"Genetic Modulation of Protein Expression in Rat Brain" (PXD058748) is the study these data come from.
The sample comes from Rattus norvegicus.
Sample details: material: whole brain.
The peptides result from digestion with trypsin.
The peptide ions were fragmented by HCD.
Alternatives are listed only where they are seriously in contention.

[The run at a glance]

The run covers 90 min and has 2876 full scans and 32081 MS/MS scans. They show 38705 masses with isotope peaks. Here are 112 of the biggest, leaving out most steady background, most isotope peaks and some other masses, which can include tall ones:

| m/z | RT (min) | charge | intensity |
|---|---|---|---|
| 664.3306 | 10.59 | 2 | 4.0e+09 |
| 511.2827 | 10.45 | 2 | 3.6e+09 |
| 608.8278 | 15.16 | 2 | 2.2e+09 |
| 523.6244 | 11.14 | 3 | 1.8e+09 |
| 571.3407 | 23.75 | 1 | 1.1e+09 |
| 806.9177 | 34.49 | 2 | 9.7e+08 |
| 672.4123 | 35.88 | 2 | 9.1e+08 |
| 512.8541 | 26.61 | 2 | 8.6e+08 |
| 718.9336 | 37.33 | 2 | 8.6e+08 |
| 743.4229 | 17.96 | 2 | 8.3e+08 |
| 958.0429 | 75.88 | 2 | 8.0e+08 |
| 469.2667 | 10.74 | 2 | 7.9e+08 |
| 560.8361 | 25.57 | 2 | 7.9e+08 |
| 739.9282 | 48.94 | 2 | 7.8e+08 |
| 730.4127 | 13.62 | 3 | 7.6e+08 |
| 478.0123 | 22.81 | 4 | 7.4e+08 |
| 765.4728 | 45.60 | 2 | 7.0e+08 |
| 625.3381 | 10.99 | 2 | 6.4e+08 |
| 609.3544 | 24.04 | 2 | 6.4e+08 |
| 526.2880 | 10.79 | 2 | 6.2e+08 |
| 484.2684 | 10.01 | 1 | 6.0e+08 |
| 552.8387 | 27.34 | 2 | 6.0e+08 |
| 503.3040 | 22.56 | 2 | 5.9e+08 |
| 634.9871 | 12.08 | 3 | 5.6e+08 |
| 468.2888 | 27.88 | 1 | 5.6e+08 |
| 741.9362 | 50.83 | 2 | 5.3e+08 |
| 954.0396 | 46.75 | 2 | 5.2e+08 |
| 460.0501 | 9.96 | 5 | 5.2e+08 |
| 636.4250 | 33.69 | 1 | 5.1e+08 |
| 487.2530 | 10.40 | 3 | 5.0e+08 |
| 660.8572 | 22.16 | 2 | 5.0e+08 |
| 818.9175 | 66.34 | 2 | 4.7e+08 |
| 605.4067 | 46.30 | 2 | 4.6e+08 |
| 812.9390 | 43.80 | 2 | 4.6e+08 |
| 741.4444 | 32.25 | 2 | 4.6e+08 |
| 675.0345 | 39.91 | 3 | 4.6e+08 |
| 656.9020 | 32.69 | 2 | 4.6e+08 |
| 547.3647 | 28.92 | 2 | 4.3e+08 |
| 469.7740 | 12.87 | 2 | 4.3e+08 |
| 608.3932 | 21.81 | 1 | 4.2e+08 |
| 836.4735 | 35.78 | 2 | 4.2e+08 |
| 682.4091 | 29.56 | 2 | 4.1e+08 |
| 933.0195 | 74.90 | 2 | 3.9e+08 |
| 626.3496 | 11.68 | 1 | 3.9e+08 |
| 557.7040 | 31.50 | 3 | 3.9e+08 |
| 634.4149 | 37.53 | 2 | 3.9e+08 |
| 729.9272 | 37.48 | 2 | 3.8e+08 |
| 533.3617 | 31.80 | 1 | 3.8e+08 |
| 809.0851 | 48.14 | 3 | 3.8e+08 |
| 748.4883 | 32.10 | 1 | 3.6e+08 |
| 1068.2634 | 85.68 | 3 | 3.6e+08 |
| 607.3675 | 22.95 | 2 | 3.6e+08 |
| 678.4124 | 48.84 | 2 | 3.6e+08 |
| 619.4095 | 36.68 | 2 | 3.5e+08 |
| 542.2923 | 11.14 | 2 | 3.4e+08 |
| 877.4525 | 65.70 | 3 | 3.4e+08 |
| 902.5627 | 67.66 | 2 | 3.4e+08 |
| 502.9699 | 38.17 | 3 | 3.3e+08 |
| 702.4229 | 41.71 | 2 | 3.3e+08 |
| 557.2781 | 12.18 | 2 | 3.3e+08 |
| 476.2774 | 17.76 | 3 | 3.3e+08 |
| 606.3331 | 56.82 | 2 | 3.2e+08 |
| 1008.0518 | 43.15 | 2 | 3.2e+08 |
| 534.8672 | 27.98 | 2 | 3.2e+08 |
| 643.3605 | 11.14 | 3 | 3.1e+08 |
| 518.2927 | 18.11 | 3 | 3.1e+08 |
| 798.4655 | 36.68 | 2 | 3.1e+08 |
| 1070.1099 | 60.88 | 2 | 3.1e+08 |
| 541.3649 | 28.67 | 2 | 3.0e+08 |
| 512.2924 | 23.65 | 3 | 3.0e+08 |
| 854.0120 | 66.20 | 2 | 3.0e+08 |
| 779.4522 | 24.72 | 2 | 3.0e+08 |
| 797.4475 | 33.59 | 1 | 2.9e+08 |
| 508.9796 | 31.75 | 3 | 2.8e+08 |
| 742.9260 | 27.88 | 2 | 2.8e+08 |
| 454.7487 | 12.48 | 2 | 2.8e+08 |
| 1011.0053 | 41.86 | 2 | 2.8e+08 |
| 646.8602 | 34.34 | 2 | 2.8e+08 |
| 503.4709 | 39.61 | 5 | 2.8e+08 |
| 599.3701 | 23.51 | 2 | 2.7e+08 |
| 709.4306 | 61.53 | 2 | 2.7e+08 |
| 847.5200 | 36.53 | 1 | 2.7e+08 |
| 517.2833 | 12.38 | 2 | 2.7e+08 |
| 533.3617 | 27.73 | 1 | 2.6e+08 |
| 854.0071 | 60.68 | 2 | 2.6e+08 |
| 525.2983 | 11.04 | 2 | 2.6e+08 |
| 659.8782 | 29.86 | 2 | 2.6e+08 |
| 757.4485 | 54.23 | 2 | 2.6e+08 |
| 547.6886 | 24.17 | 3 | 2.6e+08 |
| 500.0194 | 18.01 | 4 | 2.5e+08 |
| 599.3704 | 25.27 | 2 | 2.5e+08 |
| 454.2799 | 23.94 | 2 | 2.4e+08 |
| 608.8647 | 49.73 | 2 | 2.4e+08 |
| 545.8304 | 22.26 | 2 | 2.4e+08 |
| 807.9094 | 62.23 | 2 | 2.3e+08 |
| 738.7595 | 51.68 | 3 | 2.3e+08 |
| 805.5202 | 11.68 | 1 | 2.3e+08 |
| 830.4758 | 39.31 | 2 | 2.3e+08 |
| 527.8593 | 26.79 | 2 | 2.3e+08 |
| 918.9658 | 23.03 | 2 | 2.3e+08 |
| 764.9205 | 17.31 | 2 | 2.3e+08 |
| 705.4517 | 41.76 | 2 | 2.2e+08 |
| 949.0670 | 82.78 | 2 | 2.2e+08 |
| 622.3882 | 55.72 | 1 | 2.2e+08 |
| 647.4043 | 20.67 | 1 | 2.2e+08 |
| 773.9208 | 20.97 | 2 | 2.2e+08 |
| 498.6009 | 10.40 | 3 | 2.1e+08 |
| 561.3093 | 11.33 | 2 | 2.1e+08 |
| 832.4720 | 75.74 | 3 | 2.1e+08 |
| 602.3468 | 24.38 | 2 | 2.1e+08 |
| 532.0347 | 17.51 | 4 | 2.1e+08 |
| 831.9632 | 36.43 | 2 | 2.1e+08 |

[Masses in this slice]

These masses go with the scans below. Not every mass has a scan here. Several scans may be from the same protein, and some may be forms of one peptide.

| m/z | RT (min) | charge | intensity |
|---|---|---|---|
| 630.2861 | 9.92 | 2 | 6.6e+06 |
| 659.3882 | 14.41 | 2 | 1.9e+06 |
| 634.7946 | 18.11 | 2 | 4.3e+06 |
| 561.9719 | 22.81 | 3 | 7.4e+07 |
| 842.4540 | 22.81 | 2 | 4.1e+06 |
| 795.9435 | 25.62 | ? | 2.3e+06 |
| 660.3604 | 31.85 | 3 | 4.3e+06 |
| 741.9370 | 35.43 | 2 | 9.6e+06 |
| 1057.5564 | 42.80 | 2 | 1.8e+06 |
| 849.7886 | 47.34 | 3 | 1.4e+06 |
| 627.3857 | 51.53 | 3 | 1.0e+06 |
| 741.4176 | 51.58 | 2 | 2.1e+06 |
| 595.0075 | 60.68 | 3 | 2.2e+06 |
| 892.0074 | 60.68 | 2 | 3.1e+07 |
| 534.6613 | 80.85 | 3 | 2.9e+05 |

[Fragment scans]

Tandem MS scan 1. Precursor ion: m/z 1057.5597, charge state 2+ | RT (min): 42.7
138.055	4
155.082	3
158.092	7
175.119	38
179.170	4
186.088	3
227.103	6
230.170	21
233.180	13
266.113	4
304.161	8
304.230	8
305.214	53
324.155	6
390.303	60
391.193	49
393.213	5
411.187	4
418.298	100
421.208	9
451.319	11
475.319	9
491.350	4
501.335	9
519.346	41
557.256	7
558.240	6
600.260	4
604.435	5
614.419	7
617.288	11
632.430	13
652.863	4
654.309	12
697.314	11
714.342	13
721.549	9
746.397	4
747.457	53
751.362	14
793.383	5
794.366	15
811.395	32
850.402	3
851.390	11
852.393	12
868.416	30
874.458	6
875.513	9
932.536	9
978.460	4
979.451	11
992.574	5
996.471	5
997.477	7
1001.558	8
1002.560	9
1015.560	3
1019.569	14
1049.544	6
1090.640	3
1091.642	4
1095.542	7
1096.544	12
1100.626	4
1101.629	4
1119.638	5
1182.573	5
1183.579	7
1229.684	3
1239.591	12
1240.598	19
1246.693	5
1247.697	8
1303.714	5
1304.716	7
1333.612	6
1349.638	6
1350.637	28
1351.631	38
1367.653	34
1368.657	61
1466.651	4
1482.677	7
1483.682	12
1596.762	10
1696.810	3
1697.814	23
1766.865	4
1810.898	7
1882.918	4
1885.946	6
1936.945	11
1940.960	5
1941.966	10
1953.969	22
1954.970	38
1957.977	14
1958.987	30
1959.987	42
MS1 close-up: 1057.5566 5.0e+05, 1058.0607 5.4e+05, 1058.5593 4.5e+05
Possible peptides:
1. [TMTpro]-LTLDQGSVQGPPPESER [near certain]
Source protein: Gamma-tubulin complex component (Tubgcp2, A6HXD6)
Fragment ions: 418.298 = b1 | 390.303 = a1 | 747.457 = b4 | 305.214 = intact tag | 391.193 = y3 | 519.346 = b2 | 175.119 = y1 | 1351.631 = y13-NH3 isotope | 1367.653 = y13 | 811.395 = y7 | 868.416 = y8 | 1350.637 = y13-NH3 | 794.366 = y7-NH3 | 1019.569 = b7 | 632.430 = b3 | 714.342 = y6 | 1239.591 = y12 | 852.393 = y8-NH3 isotope | 979.451 = y9-NH3 | 851.390 = y8-NH3 | 617.288 = y5 | 697.314 = y6-NH3 | 501.335 = b2-H2O | 875.513 = b5 | 1002.560 = b7-H2O isotope | 932.536 = b6 | 421.208 = PPPE internal | 1001.558 = b7-H2O | 304.161 = y2 | 614.419 = b3-H2O | 1183.579 = y11 isotope | 1095.542 = y10 | 158.092 = y1-NH3 | 1482.677 = y14 | 1304.716 = b10 isotope | 227.103 = PE internal | 324.155 = PPE internal | 1349.638 = y13-H2O | 1182.573 = y11 | 793.383 = y7-H2O | 996.471 = y9 | 604.435 = a3 | 1303.714 = b10 | 1246.693 = b9 | 491.350 = a2 | 411.187 = PPES internal | 978.460 = y9-H2O | 600.260 = y5-NH3 | 1101.629 = b8-H2O isotope | 1100.626 = b8-H2O | 155.082 = GP internal | 1696.810 = y16 | 850.402 = y8-H2O | 186.088 = QG internal

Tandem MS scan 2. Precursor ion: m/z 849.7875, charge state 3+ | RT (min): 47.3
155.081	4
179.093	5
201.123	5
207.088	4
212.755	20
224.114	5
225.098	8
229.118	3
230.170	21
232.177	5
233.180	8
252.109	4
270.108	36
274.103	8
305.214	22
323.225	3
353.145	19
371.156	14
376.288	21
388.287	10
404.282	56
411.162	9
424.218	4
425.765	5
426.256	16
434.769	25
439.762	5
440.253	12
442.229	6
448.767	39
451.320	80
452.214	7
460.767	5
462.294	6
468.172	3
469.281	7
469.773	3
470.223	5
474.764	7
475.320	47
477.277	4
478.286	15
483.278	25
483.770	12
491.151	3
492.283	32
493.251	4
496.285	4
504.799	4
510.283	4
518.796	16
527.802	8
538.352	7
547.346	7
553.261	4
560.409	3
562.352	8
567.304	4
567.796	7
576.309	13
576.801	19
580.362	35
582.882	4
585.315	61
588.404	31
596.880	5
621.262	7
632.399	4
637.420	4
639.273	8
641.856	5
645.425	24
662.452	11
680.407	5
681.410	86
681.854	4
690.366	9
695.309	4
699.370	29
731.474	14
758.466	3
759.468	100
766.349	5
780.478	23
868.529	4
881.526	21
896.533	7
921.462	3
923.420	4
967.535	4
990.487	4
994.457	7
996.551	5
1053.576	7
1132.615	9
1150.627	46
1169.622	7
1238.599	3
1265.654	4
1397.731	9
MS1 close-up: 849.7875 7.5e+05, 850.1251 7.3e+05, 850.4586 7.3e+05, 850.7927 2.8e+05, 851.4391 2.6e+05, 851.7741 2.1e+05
Possible peptides:
1. [TMTpro]-VALGNHSADLDPGDTVTEK[TMTpro] [near certain]
Source protein: Lysosomal-trafficking regulator (Lyst, A0A8I6B436)
Fragment ions: 759.468 = b5 | 681.410 = y3 | 451.320 = y1 | 585.315 = b9 2+ | 404.282 = b1 | 475.320 = b2 | 1150.627 = y8 | 448.767 = b6 2+ | 270.108 = DPG internal | 580.362 = y2 | 492.283 = b7 2+ | 588.404 = b3 | 699.370 = b11 2+ | 483.278 = b7-H2O 2+ | 645.425 = b4 | 780.478 = y4 | 305.214 = intact tag | 881.526 = y5 | 376.288 = a1 | 576.801 = b9-NH3 2+ | 518.796 = b8-H2O 2+ | 731.474 = a5 | 371.156 = PGDT internal | 576.309 = b9-H2O 2+ | 483.770 = b7-NH3 2+ | 440.253 = b6-NH3 2+ | 1132.615 = y8-H2O | 1397.731 = b11 | 690.366 = b11-H2O 2+ | 411.162 = HSAD internal | 562.352 = y2-H2O | 527.802 = b8 2+ | 225.098 = HS internal | 274.103 = SAD internal | 896.533 = b6 | 1053.576 = y7 | 1169.622 = b9 | 470.223 = PGDTV internal | 201.123 = TV internal | 224.114 = NH-CO internal | 439.762 = b6-H2O 2+ | 641.856 = b10 2+ | 996.551 = y6 | 252.109 = NH internal | 1265.654 = y9 | 155.081 = PG internal | 567.304 = y8-NH3 2+ | 868.529 = a6 | 207.088 = HS-H2O internal | 229.118 = DL internal | 560.409 = a3

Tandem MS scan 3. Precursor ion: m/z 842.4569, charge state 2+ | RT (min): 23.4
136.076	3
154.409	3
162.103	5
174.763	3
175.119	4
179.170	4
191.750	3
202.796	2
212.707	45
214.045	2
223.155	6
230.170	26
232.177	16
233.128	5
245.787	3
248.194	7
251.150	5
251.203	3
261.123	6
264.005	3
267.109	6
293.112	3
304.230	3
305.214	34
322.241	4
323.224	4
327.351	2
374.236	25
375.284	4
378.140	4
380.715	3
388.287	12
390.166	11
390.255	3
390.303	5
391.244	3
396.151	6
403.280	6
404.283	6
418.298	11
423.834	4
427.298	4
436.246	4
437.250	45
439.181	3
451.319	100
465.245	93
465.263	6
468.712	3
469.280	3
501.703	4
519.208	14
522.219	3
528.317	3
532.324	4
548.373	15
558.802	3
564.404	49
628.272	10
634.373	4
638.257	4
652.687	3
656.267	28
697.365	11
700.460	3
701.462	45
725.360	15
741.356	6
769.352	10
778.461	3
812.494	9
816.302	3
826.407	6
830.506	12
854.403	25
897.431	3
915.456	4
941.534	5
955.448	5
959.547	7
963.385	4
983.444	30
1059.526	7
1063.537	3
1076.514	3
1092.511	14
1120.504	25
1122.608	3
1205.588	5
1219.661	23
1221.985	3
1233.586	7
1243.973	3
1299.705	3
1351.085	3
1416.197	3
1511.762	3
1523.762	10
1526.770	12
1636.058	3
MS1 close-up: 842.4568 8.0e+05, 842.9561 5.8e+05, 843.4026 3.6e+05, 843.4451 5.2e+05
Possible peptides:
1. [TMTpro]-C[Carbamidomethyl]PYEEHIK[TMTpro] [near certain]
Source protein: Albumin (Alb, P02770)
Fragment ions: 451.319 = y1 | 465.245 = b1 | 564.404 = y2 | 437.250 = a1 | 701.462 = y3 | 305.214 = intact tag | 983.444 = b5 | 656.267 = PYEEH internal | 854.403 = b4 | 1120.504 = b6 | 1219.661 = y7 | 725.360 = b3 | 519.208 = PYEE internal | 1092.511 = a6 | 830.506 = y4 | 390.166 = PYE internal | 697.365 = a3 | 769.352 = PYEEHI internal | 812.494 = y4-H2O | 1233.586 = b7 | 959.547 = y5 | 261.123 = PY internal | 396.151 = EEH internal | 223.155 = HI-CO internal | 267.109 = EH internal | 826.407 = a4 | 941.534 = y5-H2O | 1205.588 = a7 | 233.128 = PY-CO internal | 955.448 = a5 | 251.150 = HI internal | 378.140 = EEH-H2O internal | 136.076 = immonium Y | 1122.608 = y6 | 293.112 = YE internal

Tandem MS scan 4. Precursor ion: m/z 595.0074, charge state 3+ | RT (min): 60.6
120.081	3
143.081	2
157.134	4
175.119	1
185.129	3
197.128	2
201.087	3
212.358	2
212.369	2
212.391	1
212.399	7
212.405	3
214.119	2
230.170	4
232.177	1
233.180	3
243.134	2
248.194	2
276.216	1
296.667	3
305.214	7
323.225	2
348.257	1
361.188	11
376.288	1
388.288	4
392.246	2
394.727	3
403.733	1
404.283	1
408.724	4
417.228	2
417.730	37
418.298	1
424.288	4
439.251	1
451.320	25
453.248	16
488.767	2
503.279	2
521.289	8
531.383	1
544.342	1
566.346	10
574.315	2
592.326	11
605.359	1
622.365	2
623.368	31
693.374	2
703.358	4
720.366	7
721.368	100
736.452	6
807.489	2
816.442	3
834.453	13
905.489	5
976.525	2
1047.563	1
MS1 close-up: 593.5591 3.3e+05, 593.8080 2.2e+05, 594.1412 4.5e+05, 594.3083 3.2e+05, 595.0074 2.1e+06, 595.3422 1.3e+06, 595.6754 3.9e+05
Possible peptides:
1. [TMTpro]-SEAELAAALGDK[TMTpro] [near certain]
Source protein: Lamin B2 (Lmnb2, D3ZLC1)
Fragment ions: 721.368 = b4 | 623.368 = y3 | 451.320 = y1 | 834.453 = b5 | 592.326 = b3 | 566.346 = y2 | 521.289 = b2 | 305.214 = intact tag | 736.452 = y4 | 905.489 = b6 | 703.358 = b4-H2O | 157.134 = LA-CO internal | 185.129 = LA internal | 816.442 = b5-H2O | 201.087 = EA internal | 143.081 = AA internal | 976.525 = b7 | 392.246 = b1 | 574.315 = b3-H2O | 693.374 = a4 | 503.279 = b2-H2O | 214.119 = AAA internal | 243.134 = EL internal | 807.489 = y5 | 1047.563 = b8 | 605.359 = y3-H2O

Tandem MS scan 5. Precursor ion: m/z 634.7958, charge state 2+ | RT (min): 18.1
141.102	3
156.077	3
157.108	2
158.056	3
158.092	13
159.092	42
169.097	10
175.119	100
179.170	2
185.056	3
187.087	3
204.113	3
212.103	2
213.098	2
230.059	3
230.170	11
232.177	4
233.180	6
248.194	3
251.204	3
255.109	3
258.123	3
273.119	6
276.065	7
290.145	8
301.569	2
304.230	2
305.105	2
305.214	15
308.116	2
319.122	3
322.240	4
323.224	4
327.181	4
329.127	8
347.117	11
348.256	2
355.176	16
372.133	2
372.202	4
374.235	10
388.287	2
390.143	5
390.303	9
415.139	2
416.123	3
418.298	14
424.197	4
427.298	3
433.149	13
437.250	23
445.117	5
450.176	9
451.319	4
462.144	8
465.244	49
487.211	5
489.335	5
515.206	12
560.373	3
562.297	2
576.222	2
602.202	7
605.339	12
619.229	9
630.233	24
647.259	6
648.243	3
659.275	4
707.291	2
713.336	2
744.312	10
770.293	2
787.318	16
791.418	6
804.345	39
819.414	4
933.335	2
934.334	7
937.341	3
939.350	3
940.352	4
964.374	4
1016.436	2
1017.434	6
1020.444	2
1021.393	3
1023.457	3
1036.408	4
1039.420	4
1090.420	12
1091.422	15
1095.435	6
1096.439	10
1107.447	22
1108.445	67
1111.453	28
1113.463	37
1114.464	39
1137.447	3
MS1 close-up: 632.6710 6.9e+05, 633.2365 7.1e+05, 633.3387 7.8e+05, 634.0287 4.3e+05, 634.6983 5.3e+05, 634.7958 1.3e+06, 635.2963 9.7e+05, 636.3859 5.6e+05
Possible peptides:
1. [TMTpro]-C[Carbamidomethyl]PAWC[Carbamidomethyl]DR [very likely]
Source protein: Inositol polyphosphate-5-phosphatase A (Inpp5a, D3ZZX1)
Fragment ions: 175.119 = y1 | 465.244 = b1 | 159.092 = immonium W | 804.345 = y6 | 630.233 = PAWC[Carbamidomethyl]D internal | 437.250 = a1 | 787.318 = y6-NH3 | 355.176 = PAW internal | 305.214 = intact tag | 158.092 = y1-NH3 | 433.149 = y3-NH3 | 605.339 = a3 | 515.206 = PAWC[Carbamidomethyl] internal | 619.229 = y4-NH3 | 450.176 = y3 | 290.145 = y2 | 462.144 = WC[Carbamidomethyl]D internal | 791.418 = a4 | 273.119 = y2-NH3 | 819.414 = b4 | 157.108 = y1-H2O | 707.291 = y5 | 562.297 = b2

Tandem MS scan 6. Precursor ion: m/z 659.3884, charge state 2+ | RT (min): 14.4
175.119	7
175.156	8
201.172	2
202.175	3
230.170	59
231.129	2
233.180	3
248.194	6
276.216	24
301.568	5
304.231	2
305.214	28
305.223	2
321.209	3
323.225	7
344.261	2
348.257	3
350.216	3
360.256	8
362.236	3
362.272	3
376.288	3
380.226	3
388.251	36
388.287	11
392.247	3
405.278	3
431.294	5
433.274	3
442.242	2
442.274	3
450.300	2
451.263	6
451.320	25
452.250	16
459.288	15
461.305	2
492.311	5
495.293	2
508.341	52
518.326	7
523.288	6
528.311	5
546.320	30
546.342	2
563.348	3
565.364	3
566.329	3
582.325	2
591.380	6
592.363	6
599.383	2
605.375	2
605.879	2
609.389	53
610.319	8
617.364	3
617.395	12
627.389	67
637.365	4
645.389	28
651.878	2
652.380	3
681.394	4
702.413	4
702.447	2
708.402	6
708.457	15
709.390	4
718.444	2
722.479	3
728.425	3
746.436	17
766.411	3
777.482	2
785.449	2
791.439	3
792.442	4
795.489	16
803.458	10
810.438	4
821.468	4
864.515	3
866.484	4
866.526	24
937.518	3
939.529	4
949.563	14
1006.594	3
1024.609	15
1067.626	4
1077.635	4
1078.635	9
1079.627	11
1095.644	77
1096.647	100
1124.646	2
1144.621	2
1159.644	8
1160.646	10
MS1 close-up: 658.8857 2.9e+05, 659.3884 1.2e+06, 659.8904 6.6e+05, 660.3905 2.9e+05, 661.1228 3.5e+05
Possible peptides:
1. [TMTpro]-M[Oxidation]ASVTGK[TMTpro] [near certain]
Source protein: Glycerol-3-phosphate dehydrogenase, mitochondrial (Gpd2, P35571)
Fragment ions: 627.389 = prec-CH4SO 2+ | 609.389 = y3 | 508.341 = y2 | 546.320 = b3-CH4SO | 645.389 = b4-CH4SO | 305.214 = intact tag | 451.320 = y1 | 866.526 = y6 | 746.436 = b5-CH4SO | 452.250 = b1 | 795.489 = y5 | 459.288 = b2-CH4SO | 708.457 = y4 | 803.458 = b6-CH4SO | 610.319 = b3 | 523.288 = b2 | 592.363 = y3-NH3 | 591.380 = y3-H2O | 681.394 = a4 | 709.390 = b4 | 810.438 = b5 | 495.293 = a2 | 582.325 = a3 | 777.482 = y5-H2O

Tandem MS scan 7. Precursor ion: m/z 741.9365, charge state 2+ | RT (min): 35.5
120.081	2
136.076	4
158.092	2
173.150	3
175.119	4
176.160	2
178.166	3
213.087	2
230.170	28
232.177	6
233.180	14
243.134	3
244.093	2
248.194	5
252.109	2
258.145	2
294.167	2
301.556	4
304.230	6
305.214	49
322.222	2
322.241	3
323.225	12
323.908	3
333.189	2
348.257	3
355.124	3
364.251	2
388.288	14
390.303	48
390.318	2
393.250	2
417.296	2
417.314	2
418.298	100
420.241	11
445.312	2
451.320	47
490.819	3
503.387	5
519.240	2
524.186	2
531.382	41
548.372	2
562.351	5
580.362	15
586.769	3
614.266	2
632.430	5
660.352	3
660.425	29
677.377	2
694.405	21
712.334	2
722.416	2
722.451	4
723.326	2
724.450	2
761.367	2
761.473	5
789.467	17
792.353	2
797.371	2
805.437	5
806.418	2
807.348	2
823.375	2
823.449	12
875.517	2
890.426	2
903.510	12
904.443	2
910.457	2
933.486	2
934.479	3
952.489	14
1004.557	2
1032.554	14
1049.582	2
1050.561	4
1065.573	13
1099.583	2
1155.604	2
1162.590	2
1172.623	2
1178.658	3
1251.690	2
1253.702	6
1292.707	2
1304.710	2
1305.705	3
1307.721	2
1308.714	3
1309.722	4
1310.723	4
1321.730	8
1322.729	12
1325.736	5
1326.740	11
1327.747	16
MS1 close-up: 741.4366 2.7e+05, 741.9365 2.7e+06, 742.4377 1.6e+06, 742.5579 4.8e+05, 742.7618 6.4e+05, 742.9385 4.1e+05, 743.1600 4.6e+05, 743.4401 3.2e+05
Possible peptides:
1. [TMTpro]-LIEENEK[TMTpro] [near certain]
Source protein: Neural cell adhesion molecule 2 (Ncam2, Q6RKB3)
Fragment ions: 418.298 = b1 | 305.214 = intact tag | 390.303 = a1 | 451.320 = y1 | 531.382 = b2 | 660.425 = b3 | 694.405 = y3 | 789.467 = b4 | 580.362 = y2 | 952.489 = y5 | 1032.554 = b6 | 1065.573 = y6 | 903.510 = b5 | 823.449 = y4 | 632.430 = a3 | 805.437 = y4-H2O | 503.387 = a2 | 562.351 = y2-H2O | 761.473 = a4 | 243.134 = IE internal | 934.479 = y5-H2O | 677.377 = y3-NH3 | 1004.557 = a6 | 875.517 = a5 | 806.418 = y4-NH3 | 244.093 = EN internal

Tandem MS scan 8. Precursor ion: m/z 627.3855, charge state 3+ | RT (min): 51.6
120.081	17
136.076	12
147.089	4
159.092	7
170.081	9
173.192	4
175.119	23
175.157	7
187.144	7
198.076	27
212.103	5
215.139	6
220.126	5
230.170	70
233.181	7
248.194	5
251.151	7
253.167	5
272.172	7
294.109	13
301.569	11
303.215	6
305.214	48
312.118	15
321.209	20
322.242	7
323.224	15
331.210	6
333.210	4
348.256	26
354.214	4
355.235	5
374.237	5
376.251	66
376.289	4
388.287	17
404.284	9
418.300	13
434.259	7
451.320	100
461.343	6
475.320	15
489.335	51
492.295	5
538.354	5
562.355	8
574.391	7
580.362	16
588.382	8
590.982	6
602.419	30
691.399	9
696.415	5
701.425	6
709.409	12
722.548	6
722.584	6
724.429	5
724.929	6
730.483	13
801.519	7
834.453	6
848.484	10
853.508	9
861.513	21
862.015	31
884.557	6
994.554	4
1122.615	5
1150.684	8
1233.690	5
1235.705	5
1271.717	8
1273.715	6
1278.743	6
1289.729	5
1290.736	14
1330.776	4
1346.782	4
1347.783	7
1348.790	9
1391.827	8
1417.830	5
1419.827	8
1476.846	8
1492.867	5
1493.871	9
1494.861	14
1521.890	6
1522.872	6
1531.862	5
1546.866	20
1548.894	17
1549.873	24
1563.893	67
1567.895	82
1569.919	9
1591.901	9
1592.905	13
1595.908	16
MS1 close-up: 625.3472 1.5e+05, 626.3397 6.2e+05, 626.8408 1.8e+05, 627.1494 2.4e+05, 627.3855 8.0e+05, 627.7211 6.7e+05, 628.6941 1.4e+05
Possible peptides:
1. [TMTpro]-AILQATLREEK[TMTpro] [near certain]
Source protein: Aminoacyl tRNA synthetase complex-interacting multifunctional protein 1 (Aimp1, Q4G079)
Fragment ions: 451.320 = y1 | 376.251 = b1 | 489.335 = b2 | 305.214 = intact tag | 602.419 = b3 | 348.256 = a1 | 580.362 = y2 | 730.483 = b4 | 709.409 = y3 | 848.484 = y4-NH3 | 691.399 = y3-H2O | 562.355 = y2-H2O | 1150.684 = y7 | 1391.827 = y9 | 801.519 = b5 | 461.343 = a2 | 1278.743 = y8 | 884.557 = b6-H2O | 355.235 = ILQ internal | 696.415 = y9 2+

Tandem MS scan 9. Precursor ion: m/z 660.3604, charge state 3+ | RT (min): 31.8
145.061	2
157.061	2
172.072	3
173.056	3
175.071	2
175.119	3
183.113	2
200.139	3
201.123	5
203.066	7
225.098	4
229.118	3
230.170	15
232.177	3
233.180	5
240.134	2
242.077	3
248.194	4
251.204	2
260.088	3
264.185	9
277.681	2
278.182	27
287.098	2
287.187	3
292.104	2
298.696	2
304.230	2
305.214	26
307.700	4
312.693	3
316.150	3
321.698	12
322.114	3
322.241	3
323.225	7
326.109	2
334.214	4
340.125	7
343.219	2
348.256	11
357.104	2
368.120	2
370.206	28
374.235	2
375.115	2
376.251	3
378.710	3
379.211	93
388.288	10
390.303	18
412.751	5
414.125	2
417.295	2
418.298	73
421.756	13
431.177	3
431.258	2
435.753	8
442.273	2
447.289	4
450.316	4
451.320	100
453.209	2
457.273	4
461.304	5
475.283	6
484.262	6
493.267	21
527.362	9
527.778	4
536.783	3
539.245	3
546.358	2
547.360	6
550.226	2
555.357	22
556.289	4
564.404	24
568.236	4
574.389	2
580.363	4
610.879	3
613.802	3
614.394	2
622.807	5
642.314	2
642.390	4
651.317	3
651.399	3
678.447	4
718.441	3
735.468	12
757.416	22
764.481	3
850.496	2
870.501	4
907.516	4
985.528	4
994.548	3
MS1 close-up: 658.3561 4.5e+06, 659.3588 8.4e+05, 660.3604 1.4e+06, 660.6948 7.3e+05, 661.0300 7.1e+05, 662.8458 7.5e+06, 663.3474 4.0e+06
Possible peptides:
1. [TMTpro]-LHSDIDSGDGNIK[TMTpro] [near certain]
Source protein: Cadherin 11 (Cdh11, F1MAH6)
Fragment ions: 451.320 = y1 | 379.211 = b4 2+ | 418.298 = b1 | 370.206 = b4-H2O 2+ | 278.182 = b2 2+ | 305.214 = intact tag | 564.404 = y2 | 757.416 = b4 | 555.357 = b2 | 493.267 = b6 2+ | 390.303 = a1 | 735.468 = y4 | 321.698 = b3 2+ | 527.362 = a2 | 435.753 = b5 2+ | 340.125 = HSD internal | 203.066 = SD internal | 484.262 = b6-H2O 2+ | 622.807 = b9 2+ | 201.123 = DI-CO internal | 985.528 = b6 | 678.447 = y3 | 642.390 = b3 | 556.289 = b8-H2O 2+ | 225.098 = HS internal | 870.501 = b5 | 527.778 = b7-H2O 2+ | 907.516 = y6 | 229.118 = DI internal | 536.783 = b7 2+ | 312.693 = b3-H2O 2+ | 172.072 = GN internal | 613.802 = b9-H2O 2+ | 322.114 = HSD-H2O internal | 242.077 = DSG-H2O internal | 260.088 = DSG internal | 718.441 = y4-NH3 | 431.177 = SDID internal | 173.056 = GD internal | 994.548 = y7 | 651.317 = b10 2+ | 316.150 = SDI internal | 175.071 = SD-CO internal | 850.496 = y5 | 375.115 = DSGD internal | 287.098 = DGN internal | 614.394 = a3 | 145.061 = SG internal | 453.209 = HSDI internal | 642.314 = b10-H2O 2+

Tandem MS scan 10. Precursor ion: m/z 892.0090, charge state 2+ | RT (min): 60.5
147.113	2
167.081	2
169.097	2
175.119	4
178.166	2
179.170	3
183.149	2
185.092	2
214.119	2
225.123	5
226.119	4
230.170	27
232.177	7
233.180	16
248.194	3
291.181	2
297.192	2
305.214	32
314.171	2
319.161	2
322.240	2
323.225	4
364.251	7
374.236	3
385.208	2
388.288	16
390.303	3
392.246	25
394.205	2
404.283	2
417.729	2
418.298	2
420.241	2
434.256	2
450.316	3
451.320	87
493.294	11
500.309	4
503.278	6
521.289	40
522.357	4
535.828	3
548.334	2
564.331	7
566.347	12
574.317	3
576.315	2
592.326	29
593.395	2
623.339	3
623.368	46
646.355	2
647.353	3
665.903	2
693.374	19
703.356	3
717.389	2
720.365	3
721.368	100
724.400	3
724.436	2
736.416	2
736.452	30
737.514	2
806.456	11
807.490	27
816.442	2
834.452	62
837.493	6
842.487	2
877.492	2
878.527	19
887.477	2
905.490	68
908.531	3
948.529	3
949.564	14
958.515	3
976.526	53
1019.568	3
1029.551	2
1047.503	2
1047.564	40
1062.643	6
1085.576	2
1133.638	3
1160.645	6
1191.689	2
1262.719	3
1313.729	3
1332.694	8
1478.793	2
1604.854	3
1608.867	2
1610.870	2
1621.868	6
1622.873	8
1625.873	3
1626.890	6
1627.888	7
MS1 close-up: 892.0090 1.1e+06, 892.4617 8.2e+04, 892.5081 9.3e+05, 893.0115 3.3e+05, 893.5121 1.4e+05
The same neutral mass as scan 4, in a different charge state and at about the same time. The peaks in common include that scan's b6, b7, b8, y1, y2, y3, y4 and y5.
Possible peptides:
1. [TMTpro]-SEAELAAALGDK[TMTpro] [near certain]
Source protein: Lamin B2 (Lmnb2, D3ZLC1)
Fragment ions: 721.368 = b4 | 451.320 = y1 | 905.490 = b6 | 834.452 = b5 | 976.526 = b7 | 623.368 = y3 | 521.289 = b2 | 1047.564 = b8 | 305.214 = intact tag | 736.452 = y4 | 592.326 = b3 | 807.490 = y5 | 392.246 = b1 | 693.374 = a4 | 878.527 = y6 | 949.564 = y7 | 566.347 = y2 | 806.456 = a5 | 493.294 = a2 | 1332.694 = b11 | 564.331 = a3 | 364.251 = a1 | 1160.645 = b9 | 503.278 = b2-H2O | 1062.643 = y8 | 958.515 = b7-H2O | 948.529 = a7 | 703.356 = b4-H2O | 574.317 = b3-H2O | 1019.568 = a8 | 1262.719 = y10 | 1029.551 = b8-H2O | 877.492 = a6 | 816.442 = b5-H2O | 314.171 = AEL internal | 887.477 = b6-H2O | 385.208 = AELA internal | 1191.689 = y9 | 548.334 = y2-H2O | 214.119 = AAA internal

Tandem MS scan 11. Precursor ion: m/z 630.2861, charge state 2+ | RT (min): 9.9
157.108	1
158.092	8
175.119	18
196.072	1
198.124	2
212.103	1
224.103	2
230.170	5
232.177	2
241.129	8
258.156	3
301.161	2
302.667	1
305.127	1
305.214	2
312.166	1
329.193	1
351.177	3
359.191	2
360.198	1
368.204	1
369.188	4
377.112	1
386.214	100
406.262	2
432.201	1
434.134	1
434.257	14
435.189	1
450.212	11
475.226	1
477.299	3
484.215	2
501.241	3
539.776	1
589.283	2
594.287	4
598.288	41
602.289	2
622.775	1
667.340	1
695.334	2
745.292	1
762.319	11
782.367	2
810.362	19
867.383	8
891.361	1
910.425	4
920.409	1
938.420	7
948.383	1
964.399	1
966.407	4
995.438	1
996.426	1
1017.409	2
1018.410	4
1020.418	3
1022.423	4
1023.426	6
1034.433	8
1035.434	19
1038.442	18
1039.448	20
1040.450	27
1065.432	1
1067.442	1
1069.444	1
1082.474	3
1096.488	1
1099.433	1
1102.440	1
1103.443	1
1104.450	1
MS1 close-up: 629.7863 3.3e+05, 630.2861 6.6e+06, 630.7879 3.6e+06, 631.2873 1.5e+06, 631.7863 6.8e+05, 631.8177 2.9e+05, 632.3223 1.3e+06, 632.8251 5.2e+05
Possible peptides:
1. [TMTpro]-EC[Carbamidomethyl]TDGAM[Oxidation]R [near certain]
Source protein: Anoctamin (Ano10, A0ABK0LE79)
Fragment ions: 386.214 = y4-CH4SO | 598.288 = prec-CH4SO 2+ | 810.362 = b4 | 175.119 = y1 | 434.257 = b1 | 762.319 = y7-CH4SO | 450.212 = y4 | 867.383 = b5 | 158.092 = y1-NH3 | 938.420 = b6 | 594.287 = b2 | 910.425 = a6 | 501.241 = y5-CH4SO | 258.156 = y2-CH4SO | 406.262 = a1 | 782.367 = a4 | 695.334 = b3 | 305.214 = intact tag | 602.289 = y6-CH4SO | 1067.442 = b7-H2O | 305.127 = y2-NH3 | 329.193 = y3-CH4SO | 377.112 = C[Carbamidomethyl]TD internal | 432.201 = y4-H2O | 434.134 = C[Carbamidomethyl]TDG internal | 920.409 = b6-H2O | 667.340 = a3 | 157.108 = y1-H2O

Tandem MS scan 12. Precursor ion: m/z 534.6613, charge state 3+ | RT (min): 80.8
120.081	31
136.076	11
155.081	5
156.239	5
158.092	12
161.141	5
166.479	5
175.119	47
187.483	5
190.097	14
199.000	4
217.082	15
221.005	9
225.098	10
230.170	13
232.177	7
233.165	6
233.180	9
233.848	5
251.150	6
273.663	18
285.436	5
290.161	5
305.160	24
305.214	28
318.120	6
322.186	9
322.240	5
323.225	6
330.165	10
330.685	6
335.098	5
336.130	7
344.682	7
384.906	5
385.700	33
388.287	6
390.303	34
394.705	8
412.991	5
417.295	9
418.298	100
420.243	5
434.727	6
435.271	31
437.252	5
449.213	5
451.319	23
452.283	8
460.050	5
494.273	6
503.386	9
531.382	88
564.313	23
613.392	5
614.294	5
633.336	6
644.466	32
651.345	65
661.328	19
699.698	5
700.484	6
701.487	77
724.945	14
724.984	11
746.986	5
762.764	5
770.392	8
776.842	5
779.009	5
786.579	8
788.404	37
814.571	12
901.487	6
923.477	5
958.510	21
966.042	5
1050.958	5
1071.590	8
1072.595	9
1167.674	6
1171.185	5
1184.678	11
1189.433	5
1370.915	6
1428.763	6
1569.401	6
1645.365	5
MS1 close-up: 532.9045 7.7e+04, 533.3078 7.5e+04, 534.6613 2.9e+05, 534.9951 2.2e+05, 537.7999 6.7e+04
Possible peptides:
1. [TMTpro]-LLLGLHSELFR [near certain]
Source protein: BTB/POZ domain-containing protein 17 (Btbd17, A6HKJ0)
Fragment ions: 418.298 = b1 | 531.382 = b2 | 701.487 = b4 | 651.345 = y5 | 175.119 = y1 | 788.404 = y6 | 390.303 = a1 | 385.700 = y6-H2O 2+ | 644.466 = b3 | 435.271 = y3 | 120.081 = immonium F | 305.214 = intact tag | 305.160 = y2-NH3 | 564.313 = y4 | 958.510 = y8 | 217.082 = SE internal | 158.092 = y1-NH3 | 814.571 = b5 | 1184.678 = y10 | 330.165 = SEL internal | 225.098 = HS internal | 322.186 = y2 | 503.386 = a2 | 1072.595 = y9 isotope | 770.392 = y6-H2O | 394.705 = y6 2+ | 786.579 = a5 | 1071.590 = y9 | 633.336 = y5-H2O | 901.487 = y7 | 251.150 = LH internal

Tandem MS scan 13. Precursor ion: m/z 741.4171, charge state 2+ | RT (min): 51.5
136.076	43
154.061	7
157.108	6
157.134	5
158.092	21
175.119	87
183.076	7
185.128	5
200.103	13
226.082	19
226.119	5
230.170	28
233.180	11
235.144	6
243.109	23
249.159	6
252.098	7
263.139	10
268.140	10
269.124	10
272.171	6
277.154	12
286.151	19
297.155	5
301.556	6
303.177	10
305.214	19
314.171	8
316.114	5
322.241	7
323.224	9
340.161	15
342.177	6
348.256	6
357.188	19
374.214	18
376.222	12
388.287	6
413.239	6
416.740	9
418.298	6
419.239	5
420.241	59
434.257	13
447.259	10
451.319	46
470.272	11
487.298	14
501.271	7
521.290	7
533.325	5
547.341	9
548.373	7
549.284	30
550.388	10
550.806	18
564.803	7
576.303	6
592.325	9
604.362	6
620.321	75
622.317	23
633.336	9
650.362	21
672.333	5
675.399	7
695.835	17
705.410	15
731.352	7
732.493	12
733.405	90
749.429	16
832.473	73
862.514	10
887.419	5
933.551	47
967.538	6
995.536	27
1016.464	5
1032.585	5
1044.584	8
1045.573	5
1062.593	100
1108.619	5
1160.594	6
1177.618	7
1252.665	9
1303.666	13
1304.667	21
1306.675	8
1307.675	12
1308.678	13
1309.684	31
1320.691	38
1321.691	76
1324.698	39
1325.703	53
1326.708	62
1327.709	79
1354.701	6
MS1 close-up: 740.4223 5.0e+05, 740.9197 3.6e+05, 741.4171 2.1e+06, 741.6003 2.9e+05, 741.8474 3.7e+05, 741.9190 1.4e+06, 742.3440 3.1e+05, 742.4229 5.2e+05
Possible peptides:
1. [TMTpro]-DEAIVYLAQR [near certain]
Source protein: F-box/LRR-repeat protein 15 (Fbxl15, D4ABB4)
Fragment ions: 1062.593 = y9 | 733.405 = b4 | 175.119 = y1 | 620.321 = b3 | 832.473 = b5 | 420.241 = b1 | 933.551 = y8 | 136.076 = immonium Y | 549.284 = b2 | 995.536 = b6 | 650.362 = y5 | 158.092 = y1-NH3 | 286.151 = y2-NH3 | 305.214 = intact tag | 357.188 = y3-NH3 | 374.214 = y3 | 749.429 = y6 | 705.410 = a4 | 487.298 = y4 | 200.103 = AQ internal | 277.154 = YL internal | 376.222 = IVY internal | 470.272 = y4-NH3 | 862.514 = y7 | 447.259 = AIVY internal | 303.177 = y2 | 263.139 = VY internal | 633.336 = y5-NH3 | 592.325 = a3 | 314.171 = EAI internal | 1044.584 = y9-H2O | 521.290 = a2 | 413.239 = EAIV internal | 249.159 = YL-CO internal | 157.108 = y1-H2O | 235.144 = VY-CO internal | 967.538 = a6 | 1045.573 = y9-NH3 | 157.134 = AI-CO internal | 1108.619 = b7 | 185.128 = AI internal

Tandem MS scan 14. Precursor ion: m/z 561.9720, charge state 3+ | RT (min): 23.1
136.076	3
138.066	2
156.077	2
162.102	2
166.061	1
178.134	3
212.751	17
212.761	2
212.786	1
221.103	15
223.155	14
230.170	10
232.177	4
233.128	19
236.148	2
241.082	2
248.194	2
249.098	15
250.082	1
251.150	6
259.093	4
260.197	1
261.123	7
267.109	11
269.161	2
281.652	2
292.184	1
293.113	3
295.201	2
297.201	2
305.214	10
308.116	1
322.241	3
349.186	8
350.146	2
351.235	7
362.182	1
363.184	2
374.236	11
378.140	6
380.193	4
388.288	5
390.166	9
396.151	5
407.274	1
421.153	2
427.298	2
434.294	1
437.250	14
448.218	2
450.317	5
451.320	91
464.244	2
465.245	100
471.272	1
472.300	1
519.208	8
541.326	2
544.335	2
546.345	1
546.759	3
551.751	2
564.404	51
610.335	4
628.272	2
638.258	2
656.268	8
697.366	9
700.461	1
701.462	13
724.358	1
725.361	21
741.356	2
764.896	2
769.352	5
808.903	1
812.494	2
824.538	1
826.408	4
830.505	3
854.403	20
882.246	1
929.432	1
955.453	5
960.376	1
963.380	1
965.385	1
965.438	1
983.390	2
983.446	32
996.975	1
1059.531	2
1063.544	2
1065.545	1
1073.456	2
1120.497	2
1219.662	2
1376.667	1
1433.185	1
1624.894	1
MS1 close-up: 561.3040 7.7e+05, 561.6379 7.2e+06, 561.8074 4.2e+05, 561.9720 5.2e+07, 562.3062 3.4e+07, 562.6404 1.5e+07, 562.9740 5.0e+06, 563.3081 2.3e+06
Same neutral mass as scan 3, in a different charge state and at about the same time. Recurring here: scan 3's b4, b5, b6, y1, y2, y3, y4 and y7.
Possible peptides:
1. [TMTpro]-C[Carbamidomethyl]PYEEHIK[TMTpro] [near certain]
Source protein: Albumin (Alb, P02770)
Fragment ions: 465.245 = b1 | 451.320 = y1 | 564.404 = y2 | 983.446 = b5 | 725.361 = b3 | 854.403 = b4 | 233.128 = PY-CO internal | 249.098 = EH-H2O internal | 437.250 = a1 | 223.155 = HI-CO internal | 701.462 = y3 | 267.109 = EH internal | 305.214 = intact tag | 390.166 = PYE internal | 697.366 = a3 | 656.268 = PYEEH internal | 519.208 = PYEE internal | 261.123 = PY internal | 351.235 = y3 2+ | 251.150 = HI internal | 378.140 = EEH-H2O internal | 955.453 = a5 | 396.151 = EEH internal | 769.352 = PYEEHI internal | 259.093 = EE internal | 826.408 = a4 | 380.193 = EHI internal | 610.335 = y7 2+ | 830.505 = y4 | 136.076 = immonium Y | 293.113 = YE internal | 551.751 = b6-H2O 2+ | 812.494 = y4-H2O | 241.082 = EE-H2O internal | 1120.497 = b6 | 1219.662 = y7 | 434.294 = y1-NH3 | 362.182 = EHI-H2O internal | 965.438 = b5-H2O | 471.272 = y5-H2O 2+

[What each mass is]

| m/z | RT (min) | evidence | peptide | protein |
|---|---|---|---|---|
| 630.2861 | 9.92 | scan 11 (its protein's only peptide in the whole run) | [TMTpro]-EC[Carbamidomethyl]TDGAM[Oxidation]R | Ano10 (rests on one peptide) |
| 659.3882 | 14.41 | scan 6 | [TMTpro]-M[Oxidation]ASVTGK[TMTpro] | Gpd2 |
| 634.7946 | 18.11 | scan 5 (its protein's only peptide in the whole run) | [TMTpro]-C[Carbamidomethyl]PAWC[Carbamidomethyl]DR | Inpp5a (rests on one peptide) |
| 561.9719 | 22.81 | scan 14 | [TMTpro]-C[Carbamidomethyl]PYEEHIK[TMTpro] | Alb |
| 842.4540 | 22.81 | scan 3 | [TMTpro]-C[Carbamidomethyl]PYEEHIK[TMTpro] | Alb |
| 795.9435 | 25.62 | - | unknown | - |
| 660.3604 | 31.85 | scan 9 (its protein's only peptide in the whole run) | [TMTpro]-LHSDIDSGDGNIK[TMTpro] | Cdh11 (rests on one peptide) |
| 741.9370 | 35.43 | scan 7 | [TMTpro]-LIEENEK[TMTpro] | Ncam2 |
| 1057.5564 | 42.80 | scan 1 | [TMTpro]-LTLDQGSVQGPPPESER | Tubgcp2 |
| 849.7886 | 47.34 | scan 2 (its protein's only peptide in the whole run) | [TMTpro]-VALGNHSADLDPGDTVTEK[TMTpro] | Lyst (rests on one peptide) |
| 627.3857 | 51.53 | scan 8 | [TMTpro]-AILQATLREEK[TMTpro] | Aimp1 |
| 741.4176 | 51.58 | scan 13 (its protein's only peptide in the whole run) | [TMTpro]-DEAIVYLAQR | Fbxl15 (rests on one peptide) |
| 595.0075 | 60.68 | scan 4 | [TMTpro]-SEAELAAALGDK[TMTpro] | Lmnb2 |
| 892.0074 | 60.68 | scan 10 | [TMTpro]-SEAELAAALGDK[TMTpro] | Lmnb2 |
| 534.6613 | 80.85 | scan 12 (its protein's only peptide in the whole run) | [TMTpro]-LLLGLHSELFR | Btbd17 (rests on one peptide) |